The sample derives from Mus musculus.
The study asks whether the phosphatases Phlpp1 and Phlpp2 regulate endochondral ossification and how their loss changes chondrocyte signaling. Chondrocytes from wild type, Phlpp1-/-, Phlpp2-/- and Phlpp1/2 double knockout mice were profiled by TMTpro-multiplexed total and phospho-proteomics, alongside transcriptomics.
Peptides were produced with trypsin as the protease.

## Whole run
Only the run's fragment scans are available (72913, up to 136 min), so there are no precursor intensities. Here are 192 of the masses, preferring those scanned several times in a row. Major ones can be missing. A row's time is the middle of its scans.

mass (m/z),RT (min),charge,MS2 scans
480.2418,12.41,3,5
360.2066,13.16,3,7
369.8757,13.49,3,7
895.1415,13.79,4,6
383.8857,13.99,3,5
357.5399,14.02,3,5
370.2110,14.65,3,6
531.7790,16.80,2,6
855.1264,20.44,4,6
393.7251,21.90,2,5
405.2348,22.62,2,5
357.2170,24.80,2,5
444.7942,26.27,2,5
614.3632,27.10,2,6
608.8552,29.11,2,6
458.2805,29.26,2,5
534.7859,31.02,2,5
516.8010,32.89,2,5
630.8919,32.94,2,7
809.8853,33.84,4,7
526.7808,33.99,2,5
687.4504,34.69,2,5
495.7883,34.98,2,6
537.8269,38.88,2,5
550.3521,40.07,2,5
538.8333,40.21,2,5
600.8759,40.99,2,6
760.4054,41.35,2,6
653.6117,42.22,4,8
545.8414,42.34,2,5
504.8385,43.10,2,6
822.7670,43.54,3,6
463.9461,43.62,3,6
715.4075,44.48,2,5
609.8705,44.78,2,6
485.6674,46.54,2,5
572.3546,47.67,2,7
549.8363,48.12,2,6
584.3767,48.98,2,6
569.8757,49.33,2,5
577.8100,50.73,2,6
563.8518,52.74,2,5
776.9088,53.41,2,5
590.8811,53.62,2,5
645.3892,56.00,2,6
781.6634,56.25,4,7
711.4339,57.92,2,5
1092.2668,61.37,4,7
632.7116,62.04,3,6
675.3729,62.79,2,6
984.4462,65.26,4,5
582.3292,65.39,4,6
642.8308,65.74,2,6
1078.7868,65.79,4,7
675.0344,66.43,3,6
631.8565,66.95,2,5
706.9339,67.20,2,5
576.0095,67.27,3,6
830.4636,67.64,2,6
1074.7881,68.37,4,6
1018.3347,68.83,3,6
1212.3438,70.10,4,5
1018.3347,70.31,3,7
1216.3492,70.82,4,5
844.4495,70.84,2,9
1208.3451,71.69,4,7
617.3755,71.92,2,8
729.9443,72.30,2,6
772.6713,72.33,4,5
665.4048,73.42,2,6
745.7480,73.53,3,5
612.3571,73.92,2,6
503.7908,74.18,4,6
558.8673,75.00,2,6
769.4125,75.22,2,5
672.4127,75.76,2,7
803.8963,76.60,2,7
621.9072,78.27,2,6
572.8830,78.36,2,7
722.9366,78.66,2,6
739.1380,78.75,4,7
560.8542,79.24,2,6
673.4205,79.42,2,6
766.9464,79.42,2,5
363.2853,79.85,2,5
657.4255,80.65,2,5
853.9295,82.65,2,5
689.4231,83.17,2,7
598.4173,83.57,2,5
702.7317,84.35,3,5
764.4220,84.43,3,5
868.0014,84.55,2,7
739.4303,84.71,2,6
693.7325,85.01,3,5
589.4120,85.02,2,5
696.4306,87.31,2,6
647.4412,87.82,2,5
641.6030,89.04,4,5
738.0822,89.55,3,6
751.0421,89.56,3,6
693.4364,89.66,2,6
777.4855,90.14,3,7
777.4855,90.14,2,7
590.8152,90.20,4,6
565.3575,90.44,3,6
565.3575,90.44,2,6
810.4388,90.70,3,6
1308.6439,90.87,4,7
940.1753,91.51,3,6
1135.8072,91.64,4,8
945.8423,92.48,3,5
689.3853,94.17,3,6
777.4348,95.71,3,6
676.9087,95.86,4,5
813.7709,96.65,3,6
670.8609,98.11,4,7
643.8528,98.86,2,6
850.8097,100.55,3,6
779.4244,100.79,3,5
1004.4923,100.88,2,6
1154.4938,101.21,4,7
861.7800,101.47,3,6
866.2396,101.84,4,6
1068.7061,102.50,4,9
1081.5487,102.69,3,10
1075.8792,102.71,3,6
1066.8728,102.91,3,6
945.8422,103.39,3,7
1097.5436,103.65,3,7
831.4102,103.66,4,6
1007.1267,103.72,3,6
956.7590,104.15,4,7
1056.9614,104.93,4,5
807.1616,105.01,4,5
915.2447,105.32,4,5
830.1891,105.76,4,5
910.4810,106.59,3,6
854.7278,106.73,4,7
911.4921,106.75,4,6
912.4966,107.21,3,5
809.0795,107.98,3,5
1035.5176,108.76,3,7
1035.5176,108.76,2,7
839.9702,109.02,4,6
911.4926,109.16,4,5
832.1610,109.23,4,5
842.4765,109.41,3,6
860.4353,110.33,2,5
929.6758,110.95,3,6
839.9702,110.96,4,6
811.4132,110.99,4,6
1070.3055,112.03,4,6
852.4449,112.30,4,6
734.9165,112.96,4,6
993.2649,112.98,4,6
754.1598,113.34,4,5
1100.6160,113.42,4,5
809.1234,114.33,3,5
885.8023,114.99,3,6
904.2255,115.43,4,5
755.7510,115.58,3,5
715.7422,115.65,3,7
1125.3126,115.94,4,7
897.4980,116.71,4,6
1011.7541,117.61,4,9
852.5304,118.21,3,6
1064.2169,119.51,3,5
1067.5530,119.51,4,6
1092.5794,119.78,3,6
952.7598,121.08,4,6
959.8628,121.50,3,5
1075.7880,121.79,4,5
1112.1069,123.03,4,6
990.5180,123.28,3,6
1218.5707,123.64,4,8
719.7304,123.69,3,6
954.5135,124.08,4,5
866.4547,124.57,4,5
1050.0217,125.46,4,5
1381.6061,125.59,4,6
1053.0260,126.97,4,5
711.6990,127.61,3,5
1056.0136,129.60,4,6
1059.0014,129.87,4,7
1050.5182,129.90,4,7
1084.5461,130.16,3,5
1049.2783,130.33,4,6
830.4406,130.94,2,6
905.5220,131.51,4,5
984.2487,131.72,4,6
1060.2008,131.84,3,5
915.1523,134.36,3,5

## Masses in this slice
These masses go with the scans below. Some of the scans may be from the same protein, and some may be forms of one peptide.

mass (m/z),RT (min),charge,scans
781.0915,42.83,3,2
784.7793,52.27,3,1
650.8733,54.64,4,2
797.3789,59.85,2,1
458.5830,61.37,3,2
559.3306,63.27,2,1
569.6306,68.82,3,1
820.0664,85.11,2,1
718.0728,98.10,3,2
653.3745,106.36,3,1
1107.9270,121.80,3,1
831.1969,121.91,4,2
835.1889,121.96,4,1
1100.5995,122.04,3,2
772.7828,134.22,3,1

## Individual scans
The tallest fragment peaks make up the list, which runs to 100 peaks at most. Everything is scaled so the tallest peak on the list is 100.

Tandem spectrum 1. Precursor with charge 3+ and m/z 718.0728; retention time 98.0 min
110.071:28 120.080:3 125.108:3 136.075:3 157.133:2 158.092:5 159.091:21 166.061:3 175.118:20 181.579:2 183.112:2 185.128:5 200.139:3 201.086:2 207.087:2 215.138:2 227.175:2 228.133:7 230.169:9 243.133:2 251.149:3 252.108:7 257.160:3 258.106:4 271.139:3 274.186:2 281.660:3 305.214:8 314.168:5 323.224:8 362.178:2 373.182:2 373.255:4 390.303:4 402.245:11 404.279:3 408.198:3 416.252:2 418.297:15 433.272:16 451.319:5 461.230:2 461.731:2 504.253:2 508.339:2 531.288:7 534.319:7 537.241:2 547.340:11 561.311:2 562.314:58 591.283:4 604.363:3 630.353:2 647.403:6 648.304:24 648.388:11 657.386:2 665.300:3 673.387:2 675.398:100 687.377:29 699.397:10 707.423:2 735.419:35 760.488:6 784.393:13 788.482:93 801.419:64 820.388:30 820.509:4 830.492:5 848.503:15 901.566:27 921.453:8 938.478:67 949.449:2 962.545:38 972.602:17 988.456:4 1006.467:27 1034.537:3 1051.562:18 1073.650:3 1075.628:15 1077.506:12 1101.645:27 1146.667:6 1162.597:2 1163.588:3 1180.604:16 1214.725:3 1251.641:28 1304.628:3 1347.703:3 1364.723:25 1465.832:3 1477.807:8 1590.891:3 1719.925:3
Top candidate: [+304.2071]-QELILAEIHNGVEQVR (prob. 99%)
From: Aminoacyl tRNA synthase complex-interacting multifunctional protein 1 (Aimp1, P31230)
Matched peaks:
110.071,immonium H
157.133,int(LA-CO)
158.092,y1-NH3
175.118,y1
185.128,int(LA)
200.139,int(QV-CO)
201.086,int(AE)
215.138,int(EL-CO)
227.175,int(LI)
228.133,int(QV)
243.133,int(EL)
251.149,int(IH)
252.108,int(HN)
257.160,y2-NH3
258.106,int(EQ)
271.139,int(NGV)
274.186,y2
305.214,intact tag
314.168,int(LAE)
402.245,y3
408.198,int(HNGV)
433.272,b1
461.230,y8-NH3^2+
461.731,y8-NH3^2+ M+1
531.288,y4
534.319,a2
562.314,b2
630.353,y5
647.403,a3
657.386,b3-H2O
675.398,b3
687.377,y6
760.488,a4
784.393,y7-NH3
788.482,b4
801.419,y7
901.566,b5
921.453,y8-NH3
938.478,y8
972.602,b6
1034.537,y9-NH3
1051.562,y9
1073.650,a7
1101.645,b7
1162.597,y10-H2O
1163.588,y10-NH3
1180.604,y10
1214.725,b8
1251.641,y11
1347.703,y12-NH3
1364.723,y12
1465.832,b10
1477.807,y13
1590.891,y14
1719.925,y15

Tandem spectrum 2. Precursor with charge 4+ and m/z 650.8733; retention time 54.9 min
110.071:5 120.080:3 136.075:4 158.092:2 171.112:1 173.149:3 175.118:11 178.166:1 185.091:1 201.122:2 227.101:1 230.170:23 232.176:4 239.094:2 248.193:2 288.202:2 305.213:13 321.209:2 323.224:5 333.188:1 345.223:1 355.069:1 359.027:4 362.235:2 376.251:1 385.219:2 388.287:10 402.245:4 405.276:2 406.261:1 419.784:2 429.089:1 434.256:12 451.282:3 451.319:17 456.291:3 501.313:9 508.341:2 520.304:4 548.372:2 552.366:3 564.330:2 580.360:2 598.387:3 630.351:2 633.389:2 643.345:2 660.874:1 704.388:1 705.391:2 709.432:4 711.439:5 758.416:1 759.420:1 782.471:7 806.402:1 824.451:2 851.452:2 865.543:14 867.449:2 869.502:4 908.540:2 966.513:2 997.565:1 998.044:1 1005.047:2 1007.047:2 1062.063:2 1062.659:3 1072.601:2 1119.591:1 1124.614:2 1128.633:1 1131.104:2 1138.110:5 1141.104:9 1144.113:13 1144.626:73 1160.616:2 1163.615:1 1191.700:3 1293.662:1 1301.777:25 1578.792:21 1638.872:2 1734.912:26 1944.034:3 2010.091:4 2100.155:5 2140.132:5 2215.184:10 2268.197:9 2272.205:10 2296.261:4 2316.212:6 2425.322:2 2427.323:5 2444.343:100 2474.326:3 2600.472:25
Top candidate: [+304.2071]-EK[+304.2071]PSTEEEK[+304.2071]EVGGLR (prob. 90%)
From: Zinc transporter SLC39A7 (Slc39a7, Q31125)
Matched peaks:
158.092,y1-NH3
175.118,y1
288.202,y2
305.213,intact tag
345.223,y3
385.219,y4-NH3
402.245,y4
406.261,a1
434.256,b1
501.313,y5
630.351,y6
660.874,y9^2+
705.391,b7^2+
1062.659,y7
1128.633,b12^2+
1191.700,y8
1734.912,y13
2100.155,b10
2296.261,b13-NH3
2600.472,precursor

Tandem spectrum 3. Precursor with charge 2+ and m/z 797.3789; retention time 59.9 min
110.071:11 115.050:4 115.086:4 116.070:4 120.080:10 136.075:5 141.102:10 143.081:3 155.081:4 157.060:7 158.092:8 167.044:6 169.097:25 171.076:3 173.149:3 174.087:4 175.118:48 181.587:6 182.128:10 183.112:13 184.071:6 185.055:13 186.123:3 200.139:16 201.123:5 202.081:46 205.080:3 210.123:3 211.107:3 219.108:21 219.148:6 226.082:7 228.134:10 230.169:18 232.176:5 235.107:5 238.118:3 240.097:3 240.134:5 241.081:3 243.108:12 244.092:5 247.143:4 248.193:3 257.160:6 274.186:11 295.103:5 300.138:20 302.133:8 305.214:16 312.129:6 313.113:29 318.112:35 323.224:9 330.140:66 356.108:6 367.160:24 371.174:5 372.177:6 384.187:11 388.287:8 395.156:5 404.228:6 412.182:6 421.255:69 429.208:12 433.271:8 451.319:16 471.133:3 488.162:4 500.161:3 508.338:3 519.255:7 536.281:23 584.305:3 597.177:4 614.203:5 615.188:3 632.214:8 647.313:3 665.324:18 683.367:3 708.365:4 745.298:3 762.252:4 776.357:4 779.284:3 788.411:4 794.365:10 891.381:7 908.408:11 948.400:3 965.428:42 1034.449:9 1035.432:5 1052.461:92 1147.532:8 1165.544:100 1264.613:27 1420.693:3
Top candidate: SNQVLSGNEEDFVR (prob. 99%)
From: Interleukin-6 receptor subunit beta (Il6st, Q00560)
Matched peaks:
120.080,immonium F
158.092,y1-NH3
174.087,a2
175.118,y1
183.112,int(LS-H2O)
184.071,b2-H2O
185.055,b2-NH3
200.139,int(QV-CO)
201.123,int(LS)
202.081,b2
219.148,int(FV-CO)
226.082,int(NE-H2O)
228.134,int(QV)
243.108,int(NQ)
244.092,int(NE)
247.143,int(FV)
257.160,y2-NH3
274.186,y2
312.129,b3-H2O
313.113,b3-NH3
330.140,b3
404.228,y3-NH3
412.182,b4-NH3
421.255,y3
429.208,b4
488.162,int(NEED)
519.255,y4-NH3
536.281,y4
647.313,y5-H2O
665.324,y5
776.357,y6-H2O
794.365,y6
891.381,y7-NH3
908.408,y7
948.400,y8-NH3
965.428,y8
1034.449,y9-H2O
1035.432,y9-NH3
1052.461,y9
1147.532,y10-H2O
1165.544,y10
1264.613,y11

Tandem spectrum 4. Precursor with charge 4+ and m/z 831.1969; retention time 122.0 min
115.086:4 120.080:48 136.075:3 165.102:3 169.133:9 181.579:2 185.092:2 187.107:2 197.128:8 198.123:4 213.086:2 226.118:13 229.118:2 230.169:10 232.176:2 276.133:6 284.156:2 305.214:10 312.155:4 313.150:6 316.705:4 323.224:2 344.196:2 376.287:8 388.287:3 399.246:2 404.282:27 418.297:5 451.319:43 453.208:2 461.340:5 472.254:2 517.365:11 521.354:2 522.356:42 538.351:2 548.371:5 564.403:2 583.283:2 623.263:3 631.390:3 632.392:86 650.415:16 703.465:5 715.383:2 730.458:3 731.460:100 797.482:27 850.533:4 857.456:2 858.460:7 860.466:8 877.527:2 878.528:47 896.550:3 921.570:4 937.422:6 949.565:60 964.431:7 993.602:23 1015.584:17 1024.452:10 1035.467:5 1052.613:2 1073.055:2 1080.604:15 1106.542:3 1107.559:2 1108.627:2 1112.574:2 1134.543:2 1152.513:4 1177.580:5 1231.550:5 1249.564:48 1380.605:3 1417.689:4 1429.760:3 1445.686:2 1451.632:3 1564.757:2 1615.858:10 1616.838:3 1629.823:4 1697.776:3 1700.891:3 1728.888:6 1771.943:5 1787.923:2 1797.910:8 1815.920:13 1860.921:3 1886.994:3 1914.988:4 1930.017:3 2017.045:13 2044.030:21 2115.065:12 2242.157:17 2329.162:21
Top candidate: [+304.2071]-VIDVFAMPQSGTGVSVEAVDPVFQAK[+304.2071] with a sodium ion in place of a proton (+21.982 Da); the site is not settled (prob. 90%)
From: 26S proteasome non-ATPase regulatory subunit 14 (Psmd14, O35593)
Matched peaks:
120.080,immonium F
169.133,int(PV-CO)
185.092,int(DP-CO)
187.107,int(VS)
197.128,int(PV)
198.123,int(PQ-CO)
213.086,int(DP)
226.118,int(PQ)
229.118,int(ID)
276.133,int(FQ)
305.214,intact tag
312.155,int(VDP)
313.150,int(PQS)
344.196,int(PVF)
376.287,a1
399.246,y4^2+
404.282,b1
451.319,y1
472.254,int(PVFQ)
517.365,b2
522.356,y2
632.392,b3
650.415,y3
703.465,a4
715.383,y10^2+
731.460,b4
797.482,y4
850.533,a5
878.528,b5
896.550,y5
921.570,a6
949.565,b6
993.602,y6
1052.613,a7
1073.055,y18^2+
1080.604,b7
1108.627,y7
1112.574,y19-H2O^2+
1429.760,y10
1615.858,y12
1771.943,y14
1930.017,y16
2017.045,y17
2044.030,b17
2115.065,b18
2242.157,y19
2329.162,b20

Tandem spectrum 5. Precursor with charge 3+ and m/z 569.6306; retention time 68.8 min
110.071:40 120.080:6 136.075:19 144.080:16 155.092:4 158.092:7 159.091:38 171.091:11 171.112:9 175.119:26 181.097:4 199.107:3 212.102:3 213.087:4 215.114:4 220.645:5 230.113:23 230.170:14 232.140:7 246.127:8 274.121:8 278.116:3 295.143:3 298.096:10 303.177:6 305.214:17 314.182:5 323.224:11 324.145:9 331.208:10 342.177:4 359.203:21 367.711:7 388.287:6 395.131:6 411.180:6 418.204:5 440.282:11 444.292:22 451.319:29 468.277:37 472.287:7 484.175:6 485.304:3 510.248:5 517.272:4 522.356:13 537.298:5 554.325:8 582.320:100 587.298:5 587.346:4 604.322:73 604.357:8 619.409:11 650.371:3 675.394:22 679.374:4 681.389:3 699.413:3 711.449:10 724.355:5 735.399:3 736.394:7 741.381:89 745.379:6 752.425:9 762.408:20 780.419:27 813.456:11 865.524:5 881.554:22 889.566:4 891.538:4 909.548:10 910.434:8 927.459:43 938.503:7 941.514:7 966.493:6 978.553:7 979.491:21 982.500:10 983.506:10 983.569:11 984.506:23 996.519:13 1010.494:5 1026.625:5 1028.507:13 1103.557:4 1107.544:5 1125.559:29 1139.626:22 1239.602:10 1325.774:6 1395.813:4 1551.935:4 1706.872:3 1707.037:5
Top candidate: [+304.2071]-YNPTWHC[+57.0215]IVGR (prob. 99%)
From: Dynein light chain 1, cytoplasmic (Dynll1, P63168) (or a close relative)
Matched peaks:
110.071,immonium H
136.075,immonium Y
158.092,y1-NH3
159.091,immonium W
171.112,int(PT-CO)
175.119,y1
181.097,int(PT-H2O)
199.107,int(PT)
212.102,int(NP)
215.114,y2-NH3
232.140,y2
246.127,int(C[+57.0215]I-CO)
274.121,int(C[+57.0215]I)
298.096,int(HC[+57.0215])
305.214,intact tag
314.182,y3-NH3
324.145,int(WH)
331.208,y3
411.180,int(HC[+57.0215]I)
440.282,a1
444.292,y4
468.277,b1
484.175,int(WHC[+57.0215])
510.248,int(HC[+57.0215]IV)
554.325,a2
582.320,b2
587.298,y5-NH3
604.322,y5
679.374,b3
724.355,y6-NH3
741.381,y6
752.425,a4
762.408,b4-H2O
780.419,b4
910.434,y7-NH3
927.459,y7
938.503,a5
966.493,b5
1010.494,y8-H2O
1028.507,y8
1103.557,b6
1107.544,y9-H2O
1125.559,y9
1239.602,y10
1706.872,precursor

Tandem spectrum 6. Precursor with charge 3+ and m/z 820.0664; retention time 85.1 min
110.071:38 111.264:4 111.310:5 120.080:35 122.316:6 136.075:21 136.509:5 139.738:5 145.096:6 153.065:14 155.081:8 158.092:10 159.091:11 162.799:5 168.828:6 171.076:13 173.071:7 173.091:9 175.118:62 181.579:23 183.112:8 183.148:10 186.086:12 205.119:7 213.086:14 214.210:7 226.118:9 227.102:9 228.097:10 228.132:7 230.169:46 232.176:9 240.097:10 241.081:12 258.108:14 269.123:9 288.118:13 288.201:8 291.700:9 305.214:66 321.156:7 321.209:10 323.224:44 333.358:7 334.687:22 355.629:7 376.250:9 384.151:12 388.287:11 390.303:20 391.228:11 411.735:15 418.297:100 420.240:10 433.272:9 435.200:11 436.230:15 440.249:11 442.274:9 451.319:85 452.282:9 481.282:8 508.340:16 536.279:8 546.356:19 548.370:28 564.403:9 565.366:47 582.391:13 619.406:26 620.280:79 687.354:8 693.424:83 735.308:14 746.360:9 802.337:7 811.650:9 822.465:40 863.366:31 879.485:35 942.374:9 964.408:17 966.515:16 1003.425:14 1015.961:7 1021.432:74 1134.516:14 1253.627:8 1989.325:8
Top candidate: [+304.2071]-LFQEGSTADALGTGADGQMER (prob. 99%)
From: Interleukin-6 receptor subunit beta (Il6st, Q00560)
Matched peaks:
120.080,immonium F
145.096,int(TA-CO)
155.081,int(TA-H2O)
158.092,y1-NH3
173.091,int(TA)
175.118,y1
186.086,int(GQ)
240.097,int(QE-H2O)
258.108,int(QE)
288.118,int(TAD)
305.214,intact tag
390.303,a1
418.297,b1
435.200,y3
565.366,b2
620.280,y5
693.424,b3
735.308,y6
822.465,b4
863.366,y8
879.485,b5
964.408,y9
966.515,b6
1003.425,y10-H2O
1021.432,y10
1134.516,y11
1253.627,b9

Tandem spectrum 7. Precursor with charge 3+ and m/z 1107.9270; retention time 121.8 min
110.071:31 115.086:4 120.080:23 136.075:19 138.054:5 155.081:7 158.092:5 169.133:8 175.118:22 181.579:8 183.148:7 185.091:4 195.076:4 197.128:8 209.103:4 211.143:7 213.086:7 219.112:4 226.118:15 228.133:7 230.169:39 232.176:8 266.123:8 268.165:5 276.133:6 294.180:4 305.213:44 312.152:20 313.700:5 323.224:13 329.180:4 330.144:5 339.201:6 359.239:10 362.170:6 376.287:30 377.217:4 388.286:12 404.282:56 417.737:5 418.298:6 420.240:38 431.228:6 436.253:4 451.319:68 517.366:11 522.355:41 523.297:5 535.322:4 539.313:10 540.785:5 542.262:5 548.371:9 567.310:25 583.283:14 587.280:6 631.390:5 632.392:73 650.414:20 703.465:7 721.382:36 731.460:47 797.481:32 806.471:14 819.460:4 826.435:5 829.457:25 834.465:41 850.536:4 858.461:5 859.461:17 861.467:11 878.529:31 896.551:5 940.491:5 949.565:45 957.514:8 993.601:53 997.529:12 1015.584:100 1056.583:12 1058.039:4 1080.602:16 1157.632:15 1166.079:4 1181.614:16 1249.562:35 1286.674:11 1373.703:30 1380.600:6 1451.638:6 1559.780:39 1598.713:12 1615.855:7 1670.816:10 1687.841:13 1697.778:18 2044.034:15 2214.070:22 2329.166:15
The same neutral mass as scan 4, in a different charge state and at about the same time. Recurring here: that scan's b20, y1, y2, y3, y4, y5, y6 and y12.
Top candidate: [+304.2071]-VIDVFAMPQSGTGVSVEAVDPVFQAK[+304.2071] plus a sodium ion in place of a proton (+21.982 Da), site not determined (prob. 90%)
From: 26S proteasome non-ATPase regulatory subunit 14 (Psmd14, O35593)
Matched peaks:
120.080,immonium F
305.213,intact tag
312.152,int(VDP)
362.170,int(DVF)
376.287,a1
404.282,b1
451.319,y1
517.366,b2
522.355,y2
632.392,b3
650.414,y3
703.465,a4
731.460,b4
797.481,y4
850.536,a5
878.529,b5
896.551,y5
949.565,b6
993.601,y6
1080.602,b7
1615.855,y12
2044.034,b17
2329.166,b20

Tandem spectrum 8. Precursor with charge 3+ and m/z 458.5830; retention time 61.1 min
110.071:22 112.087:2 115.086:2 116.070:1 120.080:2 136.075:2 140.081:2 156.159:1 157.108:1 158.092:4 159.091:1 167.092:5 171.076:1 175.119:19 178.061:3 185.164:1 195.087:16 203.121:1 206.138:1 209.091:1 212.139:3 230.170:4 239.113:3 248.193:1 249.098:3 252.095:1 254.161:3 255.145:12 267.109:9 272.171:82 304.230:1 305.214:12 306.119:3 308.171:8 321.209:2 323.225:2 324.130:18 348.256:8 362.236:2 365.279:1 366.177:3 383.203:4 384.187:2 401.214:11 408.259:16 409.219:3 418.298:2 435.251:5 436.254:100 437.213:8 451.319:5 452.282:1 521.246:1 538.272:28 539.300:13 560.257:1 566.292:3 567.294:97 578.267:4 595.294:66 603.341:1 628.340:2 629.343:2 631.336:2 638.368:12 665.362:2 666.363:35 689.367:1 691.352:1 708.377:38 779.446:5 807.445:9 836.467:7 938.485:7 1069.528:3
Top candidate: [+304.2071]-MMVLGHEPR (prob. 99%)
From: 26S proteasome non-ATPase regulatory subunit 14 (Psmd14, O35593)
Matched peaks:
110.071,immonium H
112.087,immonium R-NH3
157.108,y1-H2O
158.092,y1-NH3
167.092,int(GH-CO)
175.119,y1
195.087,int(GH)
239.113,int(HE-CO)
249.098,int(HE-H2O)
254.161,y2-H2O
255.145,y2-NH3
267.109,int(HE)
272.171,y2
305.214,intact tag
306.119,int(GHE-H2O)
308.171,int(LGH)
324.130,int(GHE)
383.203,y3-H2O
384.187,y3-NH3
401.214,y3
408.259,a1
436.254,b1
437.213,int(LGHE)
521.246,y4-NH3
538.272,y4
539.300,a2
567.294,b2
578.267,y5-NH3
595.294,y5
638.368,a3
666.363,b3
691.352,y6-NH3
708.377,y6
779.446,b4
807.445,y7
836.467,b5
938.485,y8

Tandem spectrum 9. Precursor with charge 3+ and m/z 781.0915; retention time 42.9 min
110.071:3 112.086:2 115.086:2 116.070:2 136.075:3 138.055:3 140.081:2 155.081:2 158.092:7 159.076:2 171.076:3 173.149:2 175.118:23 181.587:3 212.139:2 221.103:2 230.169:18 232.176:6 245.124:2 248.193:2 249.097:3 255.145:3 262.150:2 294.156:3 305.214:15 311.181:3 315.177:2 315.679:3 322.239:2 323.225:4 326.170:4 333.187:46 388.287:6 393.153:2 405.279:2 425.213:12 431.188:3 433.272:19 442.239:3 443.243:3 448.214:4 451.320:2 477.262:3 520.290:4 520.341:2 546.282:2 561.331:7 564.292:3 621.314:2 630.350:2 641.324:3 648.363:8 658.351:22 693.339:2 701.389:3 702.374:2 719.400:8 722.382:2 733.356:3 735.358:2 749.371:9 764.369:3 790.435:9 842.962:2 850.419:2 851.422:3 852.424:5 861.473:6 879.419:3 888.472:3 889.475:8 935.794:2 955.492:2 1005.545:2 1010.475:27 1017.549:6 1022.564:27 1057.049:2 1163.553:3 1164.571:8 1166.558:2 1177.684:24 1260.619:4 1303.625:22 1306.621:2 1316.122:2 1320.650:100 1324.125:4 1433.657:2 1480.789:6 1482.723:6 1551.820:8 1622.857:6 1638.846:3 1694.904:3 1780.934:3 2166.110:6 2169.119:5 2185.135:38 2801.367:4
Top candidate: [+304.2071]-QQSAAASTDSK[+304.2071]PIDASR (prob. 99%)
From: Aminoacyl tRNA synthase complex-interacting multifunctional protein 1 (Aimp1, P31230)
Matched peaks:
112.086,immonium R-NH3
158.092,y1-NH3
175.118,y1
245.124,y2-NH3
262.150,y2
305.214,intact tag
315.177,y3-H2O
326.170,int(PID)
333.187,y3
405.279,a1
431.188,y4-NH3
433.272,b1
448.214,y4
561.331,b2
630.350,b3-H2O
641.324,y6-NH3
648.363,b3
658.351,y6
701.389,b4-H2O
702.374,b4-NH3
719.400,b4
790.435,b5
861.473,b6
1164.571,b9
1177.684,y8
1480.789,y11
1551.820,y12
1622.857,y13

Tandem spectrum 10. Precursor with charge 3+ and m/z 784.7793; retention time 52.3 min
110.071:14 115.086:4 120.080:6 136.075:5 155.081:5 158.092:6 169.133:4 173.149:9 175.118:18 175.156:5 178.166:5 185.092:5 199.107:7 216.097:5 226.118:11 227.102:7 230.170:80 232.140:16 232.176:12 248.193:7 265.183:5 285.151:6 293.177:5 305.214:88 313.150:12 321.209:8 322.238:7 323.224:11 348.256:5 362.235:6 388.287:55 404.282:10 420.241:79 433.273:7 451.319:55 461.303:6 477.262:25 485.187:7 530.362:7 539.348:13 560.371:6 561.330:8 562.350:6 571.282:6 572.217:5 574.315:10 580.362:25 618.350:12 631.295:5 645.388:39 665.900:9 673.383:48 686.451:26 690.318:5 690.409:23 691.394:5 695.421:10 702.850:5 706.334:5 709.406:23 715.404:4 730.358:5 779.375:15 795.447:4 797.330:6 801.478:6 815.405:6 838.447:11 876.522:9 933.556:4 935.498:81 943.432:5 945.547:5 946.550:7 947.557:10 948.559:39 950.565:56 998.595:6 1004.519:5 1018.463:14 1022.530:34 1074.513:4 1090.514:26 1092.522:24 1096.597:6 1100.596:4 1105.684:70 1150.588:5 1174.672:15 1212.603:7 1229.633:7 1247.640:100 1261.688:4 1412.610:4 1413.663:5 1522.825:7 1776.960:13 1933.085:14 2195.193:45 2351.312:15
Top candidate: [+304.2071]-DGPVK[+304.2071]PQSPEEEK[+304.2071] (prob. 99%)
From: Zinc transporter SLC39A7 (Slc39a7, Q31125)
Matched peaks:
305.214,intact tag
313.150,int(PQS)
420.241,b1
451.319,y1
477.262,b2
485.187,int(PEEE)
562.350,y2-H2O
574.315,b3
580.362,y2
645.388,a4
665.900,b7^2+
673.383,b4
686.451,int(GPVK[+304.2071])
691.394,y3-H2O
709.406,y3
838.447,y4
935.498,y5
1004.519,y6-H2O
1022.530,y6
1105.684,b5
1150.588,y7
1229.633,y8-H2O
1247.640,y8
1933.085,y12

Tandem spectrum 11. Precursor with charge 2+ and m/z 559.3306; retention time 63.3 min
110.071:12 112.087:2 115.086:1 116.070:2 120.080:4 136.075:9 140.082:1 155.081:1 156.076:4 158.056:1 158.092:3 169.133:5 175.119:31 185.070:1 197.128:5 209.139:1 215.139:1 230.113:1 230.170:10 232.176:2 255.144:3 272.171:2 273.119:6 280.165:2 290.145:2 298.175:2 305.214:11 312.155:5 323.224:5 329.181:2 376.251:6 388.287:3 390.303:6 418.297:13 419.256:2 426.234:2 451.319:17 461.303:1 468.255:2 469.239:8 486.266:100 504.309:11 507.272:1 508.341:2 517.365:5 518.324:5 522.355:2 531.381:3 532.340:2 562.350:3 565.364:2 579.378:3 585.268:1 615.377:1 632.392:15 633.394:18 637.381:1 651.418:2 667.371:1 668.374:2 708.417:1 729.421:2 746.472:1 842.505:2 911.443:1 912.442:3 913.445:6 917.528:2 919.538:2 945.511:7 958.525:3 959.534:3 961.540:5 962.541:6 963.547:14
Top candidate: [+304.2071]-LVDPVDR (prob. 40%)
From: Large ribosomal subunit protein uL24m (Mrpl24, Q9CQ06), if the peptide is right
Matched peaks:
112.087,immonium R-NH3
158.092,y1-NH3
169.133,int(PV-CO)
175.119,y1
197.128,int(PV)
273.119,y2-NH3
290.145,y2
305.214,intact tag
312.155,int(VDP)
390.303,a1
418.297,b1
468.255,y4-H2O
469.239,y4-NH3
486.266,y4
517.365,b2
632.392,b3

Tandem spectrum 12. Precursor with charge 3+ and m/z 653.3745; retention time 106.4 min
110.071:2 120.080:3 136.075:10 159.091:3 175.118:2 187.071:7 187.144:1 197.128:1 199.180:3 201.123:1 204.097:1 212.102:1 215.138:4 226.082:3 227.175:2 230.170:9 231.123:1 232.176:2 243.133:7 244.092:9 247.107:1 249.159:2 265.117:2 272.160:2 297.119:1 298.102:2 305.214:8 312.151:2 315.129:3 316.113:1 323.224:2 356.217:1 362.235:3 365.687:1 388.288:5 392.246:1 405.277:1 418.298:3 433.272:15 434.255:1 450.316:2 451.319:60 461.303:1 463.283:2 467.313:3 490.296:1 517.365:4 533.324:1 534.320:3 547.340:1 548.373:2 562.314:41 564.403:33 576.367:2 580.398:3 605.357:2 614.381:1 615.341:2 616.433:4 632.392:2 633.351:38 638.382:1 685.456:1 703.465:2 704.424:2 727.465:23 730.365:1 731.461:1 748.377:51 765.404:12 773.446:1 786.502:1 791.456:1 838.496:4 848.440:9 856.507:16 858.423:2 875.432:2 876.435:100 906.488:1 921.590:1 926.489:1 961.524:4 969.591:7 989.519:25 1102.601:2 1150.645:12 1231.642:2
Top candidate: [+304.2071]-GAEADQIIEYLK[+304.2071] (prob. 99%)
From: Aminoacyl tRNA synthase complex-interacting multifunctional protein 1 (Aimp1, P31230)
Matched peaks:
136.075,immonium Y
187.071,int(AD)
199.180,int(II-CO)
215.138,int(IE-CO)
227.175,int(II)
243.133,int(IE)
244.092,int(DQ)
298.102,int(EAD-H2O)
305.214,intact tag
315.129,int(ADQ)
316.113,int(EAD)
356.217,int(IIE)
362.235,b1
405.277,a2
433.272,b2
451.319,y1
533.324,y6-NH3^2+
534.320,a3
562.314,b3
564.403,y2
605.357,a4
615.341,b4-H2O
633.351,b4
727.465,y3
730.365,b5-H2O
748.377,b5
838.496,y4-H2O
848.440,a6
856.507,y4
858.423,b6-H2O
876.435,b6
961.524,a7
969.591,y5
989.519,b7
1102.601,b8
1231.642,b9

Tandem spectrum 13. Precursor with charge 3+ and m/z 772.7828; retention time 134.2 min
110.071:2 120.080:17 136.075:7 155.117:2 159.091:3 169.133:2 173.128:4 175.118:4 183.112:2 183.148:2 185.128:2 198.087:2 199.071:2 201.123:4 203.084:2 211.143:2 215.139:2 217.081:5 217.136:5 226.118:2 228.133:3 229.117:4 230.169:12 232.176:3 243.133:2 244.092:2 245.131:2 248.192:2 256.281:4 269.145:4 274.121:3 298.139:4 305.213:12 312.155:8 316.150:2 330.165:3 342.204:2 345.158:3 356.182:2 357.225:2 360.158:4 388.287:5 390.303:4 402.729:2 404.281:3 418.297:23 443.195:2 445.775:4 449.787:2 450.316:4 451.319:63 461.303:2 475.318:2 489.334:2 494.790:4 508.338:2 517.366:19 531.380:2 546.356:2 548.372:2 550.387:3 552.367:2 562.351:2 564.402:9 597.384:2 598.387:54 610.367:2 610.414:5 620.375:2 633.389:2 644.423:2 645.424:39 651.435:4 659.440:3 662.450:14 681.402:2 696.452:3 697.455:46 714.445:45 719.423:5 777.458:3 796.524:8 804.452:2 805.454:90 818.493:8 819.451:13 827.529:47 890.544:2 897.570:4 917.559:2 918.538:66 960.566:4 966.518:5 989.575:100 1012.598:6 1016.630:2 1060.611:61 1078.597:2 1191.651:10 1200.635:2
Top candidate: [+304.2071]-IVQC[+57.0215]LAAMLDTVVFK[+304.2071] (prob. 99%)
From: 26S proteasome non-ATPase regulatory subunit 14 (Psmd14, O35593)
Matched peaks:
120.080,immonium F
173.128,int(TV-CO)
183.112,int(TV-H2O)
185.128,int(LA)
199.071,int(DT-H2O)
201.123,int(TV)
203.084,int(AM)
217.081,int(DT)
217.136,int(ML-CO)
228.133,int(VQ)
229.117,int(LD)
245.131,int(ML)
274.121,int(C[+57.0215]L)
298.139,int(DTV-H2O)
305.213,intact tag
312.155,int(LDT-H2O)
316.150,int(DTV)
330.165,int(LDT)
345.158,int(C[+57.0215]LA)
360.158,int(MLD)
390.303,a1
418.297,b1
451.319,y1
517.366,b2
598.387,y2
645.424,b3
697.455,y3
777.458,a4
796.524,y4
805.454,b4
890.544,a5
897.570,y5
918.538,b5
989.575,b6
1012.598,y6
1060.611,b7
1191.651,b8

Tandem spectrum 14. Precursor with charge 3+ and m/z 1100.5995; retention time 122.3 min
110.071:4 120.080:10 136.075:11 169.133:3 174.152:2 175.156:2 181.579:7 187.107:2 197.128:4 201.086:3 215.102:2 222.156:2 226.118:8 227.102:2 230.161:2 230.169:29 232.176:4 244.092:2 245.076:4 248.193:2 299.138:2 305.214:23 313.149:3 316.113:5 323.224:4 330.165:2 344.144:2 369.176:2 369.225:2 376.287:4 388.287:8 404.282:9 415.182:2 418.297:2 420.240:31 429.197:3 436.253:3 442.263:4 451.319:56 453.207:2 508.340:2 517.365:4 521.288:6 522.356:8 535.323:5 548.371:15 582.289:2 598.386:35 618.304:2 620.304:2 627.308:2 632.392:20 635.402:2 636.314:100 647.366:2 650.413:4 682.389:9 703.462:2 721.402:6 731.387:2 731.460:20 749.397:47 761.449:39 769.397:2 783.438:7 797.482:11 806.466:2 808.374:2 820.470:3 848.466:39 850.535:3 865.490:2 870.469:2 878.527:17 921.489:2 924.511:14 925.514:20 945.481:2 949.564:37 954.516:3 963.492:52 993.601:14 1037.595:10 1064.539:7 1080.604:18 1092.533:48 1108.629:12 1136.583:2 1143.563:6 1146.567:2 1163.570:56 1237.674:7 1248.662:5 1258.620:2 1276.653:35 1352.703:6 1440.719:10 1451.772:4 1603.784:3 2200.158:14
Relative to scan 4, this peptide measures about 21.98 Da lighter. The peaks in common include scan 4's b6, b7, y1, y2, y3, y4, y6 and y7.
Top candidate: [+304.2071]-VIDVFAMPQSGTGVSVEAVDPVFQAK[+304.2071] (prob. 99%)
From: 26S proteasome non-ATPase regulatory subunit 14 (Psmd14, O35593)
Matched peaks:
120.080,immonium F
305.214,intact tag
313.149,int(PQS)
376.287,a1
404.282,b1
415.182,int(EAVD)
451.319,y1
517.365,b2
522.356,y2
632.392,b3
650.413,y3
703.462,a4
731.460,b4
797.482,y4
850.535,a5
878.527,b5
949.564,b6
954.516,y16^2+
993.601,y6
1080.604,b7
1108.629,y7
1276.653,y22-NH3^2+

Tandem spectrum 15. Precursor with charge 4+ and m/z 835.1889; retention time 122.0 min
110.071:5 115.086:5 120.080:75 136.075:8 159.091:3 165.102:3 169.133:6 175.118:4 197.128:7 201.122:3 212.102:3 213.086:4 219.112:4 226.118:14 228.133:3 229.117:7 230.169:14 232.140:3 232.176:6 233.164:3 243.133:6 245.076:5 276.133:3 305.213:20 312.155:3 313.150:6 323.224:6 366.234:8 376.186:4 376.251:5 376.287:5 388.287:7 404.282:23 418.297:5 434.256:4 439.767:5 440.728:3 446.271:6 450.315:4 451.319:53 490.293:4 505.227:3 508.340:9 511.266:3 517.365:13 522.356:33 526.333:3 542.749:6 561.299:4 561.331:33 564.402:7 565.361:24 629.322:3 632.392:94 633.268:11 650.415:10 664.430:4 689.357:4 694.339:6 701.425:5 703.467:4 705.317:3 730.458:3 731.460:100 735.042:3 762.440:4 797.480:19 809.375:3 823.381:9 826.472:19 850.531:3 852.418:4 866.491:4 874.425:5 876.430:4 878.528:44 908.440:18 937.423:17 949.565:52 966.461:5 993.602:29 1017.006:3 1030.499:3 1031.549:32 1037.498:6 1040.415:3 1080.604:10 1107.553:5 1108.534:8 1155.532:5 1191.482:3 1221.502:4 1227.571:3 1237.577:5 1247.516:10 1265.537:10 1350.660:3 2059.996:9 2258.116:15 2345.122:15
Compared with scan 14, this peptide measures about 37.95 Da heavier. The peaks in common include scan 14's b5, b6, b7, y1, y2, y3, y4 and y6.
Top candidate: [+304.2071]-VIDVFAMPQSGTGVSVEAVDPVFQAK[+304.2071] with a calcium ion in place of two protons (+37.947 Da) (unlocalised) (prob. 90%)
From: 26S proteasome non-ATPase regulatory subunit 14 (Psmd14, O35593)
Matched peaks:
120.080,immonium F
169.133,int(PV-CO)
197.128,int(PV)
201.122,int(ID-CO)
213.086,int(DP)
219.112,int(FA)
226.118,int(PQ)
229.117,int(ID)
276.133,int(FQ)
305.213,intact tag
312.155,int(VDP)
313.150,int(PQS)
376.287,a1
404.282,b1
451.319,y1
517.365,b2
522.356,y2
632.392,b3
650.415,y3
703.467,a4
731.460,b4
797.480,y4
850.531,a5
878.528,b5
949.565,b6
993.602,y6
1017.006,y17^2+
1080.604,b7
2059.996,b17
2258.116,y19
2345.122,b20

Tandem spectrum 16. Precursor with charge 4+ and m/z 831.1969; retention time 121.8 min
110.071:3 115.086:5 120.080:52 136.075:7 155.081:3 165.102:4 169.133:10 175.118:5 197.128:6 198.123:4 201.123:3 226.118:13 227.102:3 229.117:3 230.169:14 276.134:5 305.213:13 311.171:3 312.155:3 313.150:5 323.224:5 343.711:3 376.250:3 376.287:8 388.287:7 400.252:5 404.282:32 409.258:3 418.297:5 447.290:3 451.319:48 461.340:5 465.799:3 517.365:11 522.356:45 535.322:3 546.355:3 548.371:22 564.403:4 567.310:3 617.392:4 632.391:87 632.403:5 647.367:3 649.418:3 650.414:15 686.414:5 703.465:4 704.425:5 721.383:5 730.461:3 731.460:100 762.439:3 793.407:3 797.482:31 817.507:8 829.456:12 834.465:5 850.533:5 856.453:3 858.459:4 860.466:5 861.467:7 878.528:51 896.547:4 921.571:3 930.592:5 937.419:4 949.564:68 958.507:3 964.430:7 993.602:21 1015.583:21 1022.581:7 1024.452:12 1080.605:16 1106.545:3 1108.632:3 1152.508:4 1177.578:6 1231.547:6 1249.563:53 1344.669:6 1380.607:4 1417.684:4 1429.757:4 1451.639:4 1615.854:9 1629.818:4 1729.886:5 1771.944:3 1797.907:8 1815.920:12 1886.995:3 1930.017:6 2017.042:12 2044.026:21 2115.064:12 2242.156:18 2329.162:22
The same precursor as scan 4 and at about the same time. Recurring here: scan 4's y6, y7, y10, y12, y14, y16, y17 and y19.
Top candidate: [+304.2071]-VIDVFAMPQSGTGVSVEAVDPVFQAK[+304.2071] with a sodium ion in place of a proton (+21.982 Da) (unlocalised) (prob. 90%)
From: 26S proteasome non-ATPase regulatory subunit 14 (Psmd14, O35593)
Matched peaks:
120.080,immonium F
169.133,int(PV-CO)
197.128,int(PV)
198.123,int(PQ-CO)
201.123,int(ID-CO)
226.118,int(PQ)
229.117,int(ID)
276.134,int(FQ)
305.213,intact tag
312.155,int(VDP)
313.150,int(PQS)
376.287,a1
404.282,b1
451.319,y1
517.365,b2
522.356,y2
632.391,b3
632.403,y3-H2O
650.414,y3
703.465,a4
731.460,b4
797.482,y4
850.533,a5
878.528,b5
896.547,y5
921.571,a6
949.564,b6
993.602,y6
1080.605,b7
1108.632,y7
1429.757,y10
1615.854,y12
1771.944,y14
1930.017,y16
2017.042,y17
2044.026,b17
2115.064,b18
2242.156,y19
2329.162,b20

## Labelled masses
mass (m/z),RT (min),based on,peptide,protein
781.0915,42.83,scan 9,[+304.2071]-QQSAAASTDSK[+304.2071]PIDASR,Aimp1
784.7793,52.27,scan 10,[+304.2071]-DGPVK[+304.2071]PQSPEEEK[+304.2071],Slc39a7
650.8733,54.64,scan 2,[+304.2071]-EK[+304.2071]PSTEEEK[+304.2071]EVGGLR,Slc39a7
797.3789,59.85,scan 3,SNQVLSGNEEDFVR,Il6st
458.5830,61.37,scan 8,[+304.2071]-MMVLGHEPR,Psmd14
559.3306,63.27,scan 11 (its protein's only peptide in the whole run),[+304.2071]-LVDPVDR (only a guess),"Mrpl24, if the peptide is right (rests on one peptide)"
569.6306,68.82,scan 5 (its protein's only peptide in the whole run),[+304.2071]-YNPTWHC[+57.0215]IVGR,Dynll1 (or a close relative) (rests on one peptide)
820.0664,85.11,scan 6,[+304.2071]-LFQEGSTADALGTGADGQMER,Il6st
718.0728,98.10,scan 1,[+304.2071]-QELILAEIHNGVEQVR,Aimp1
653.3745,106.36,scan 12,[+304.2071]-GAEADQIIEYLK[+304.2071],Aimp1
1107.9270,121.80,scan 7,"[+304.2071]-VIDVFAMPQSGTGVSVEAVDPVFQAK[+304.2071], carrying a sodium ion in place of a proton (+21.982 Da) at an undetermined site",Psmd14
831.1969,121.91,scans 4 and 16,[+304.2071]-VIDVFAMPQSGTGVSVEAVDPVFQAK[+304.2071] with a sodium ion in place of a proton (+21.982 Da) (unlocalised),Psmd14
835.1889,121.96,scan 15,[+304.2071]-VIDVFAMPQSGTGVSVEAVDPVFQAK[+304.2071] with a calcium ion in place of two protons (+37.947 Da) (unlocalised),Psmd14
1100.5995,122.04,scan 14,[+304.2071]-VIDVFAMPQSGTGVSVEAVDPVFQAK[+304.2071],Psmd14
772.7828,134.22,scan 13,[+304.2071]-IVQC[+57.0215]LAAMLDTVVFK[+304.2071],Psmd14

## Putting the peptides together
- Scans 1, 9 and 12: 3 peptides of Aminoacyl tRNA synthase complex-interacting multifunctional protein 1 (Aimp1, P31230). These scans cover residues 15-26, 64-79 and 136-152 of its 310 residues.
- Scans 2 and 10: 2 peptides of Zinc transporter SLC39A7 (Slc39a7, Q31125). These scans cover residues 280-294 and 305-317 of its 476 residues.
- Scans 3 and 6: 2 peptides of Interleukin-6 receptor subunit beta (Il6st, Q00560). These scans cover residues 832-845 and 866-886 of its 917 residues.
- Scans 4, 7, 8, 13, 14, 15 and 16: 3 peptides of 26S proteasome non-ATPase regulatory subunit 14 (Psmd14, O35593). These scans cover residues 69-94, 167-175 and 296-310 of its 310 residues.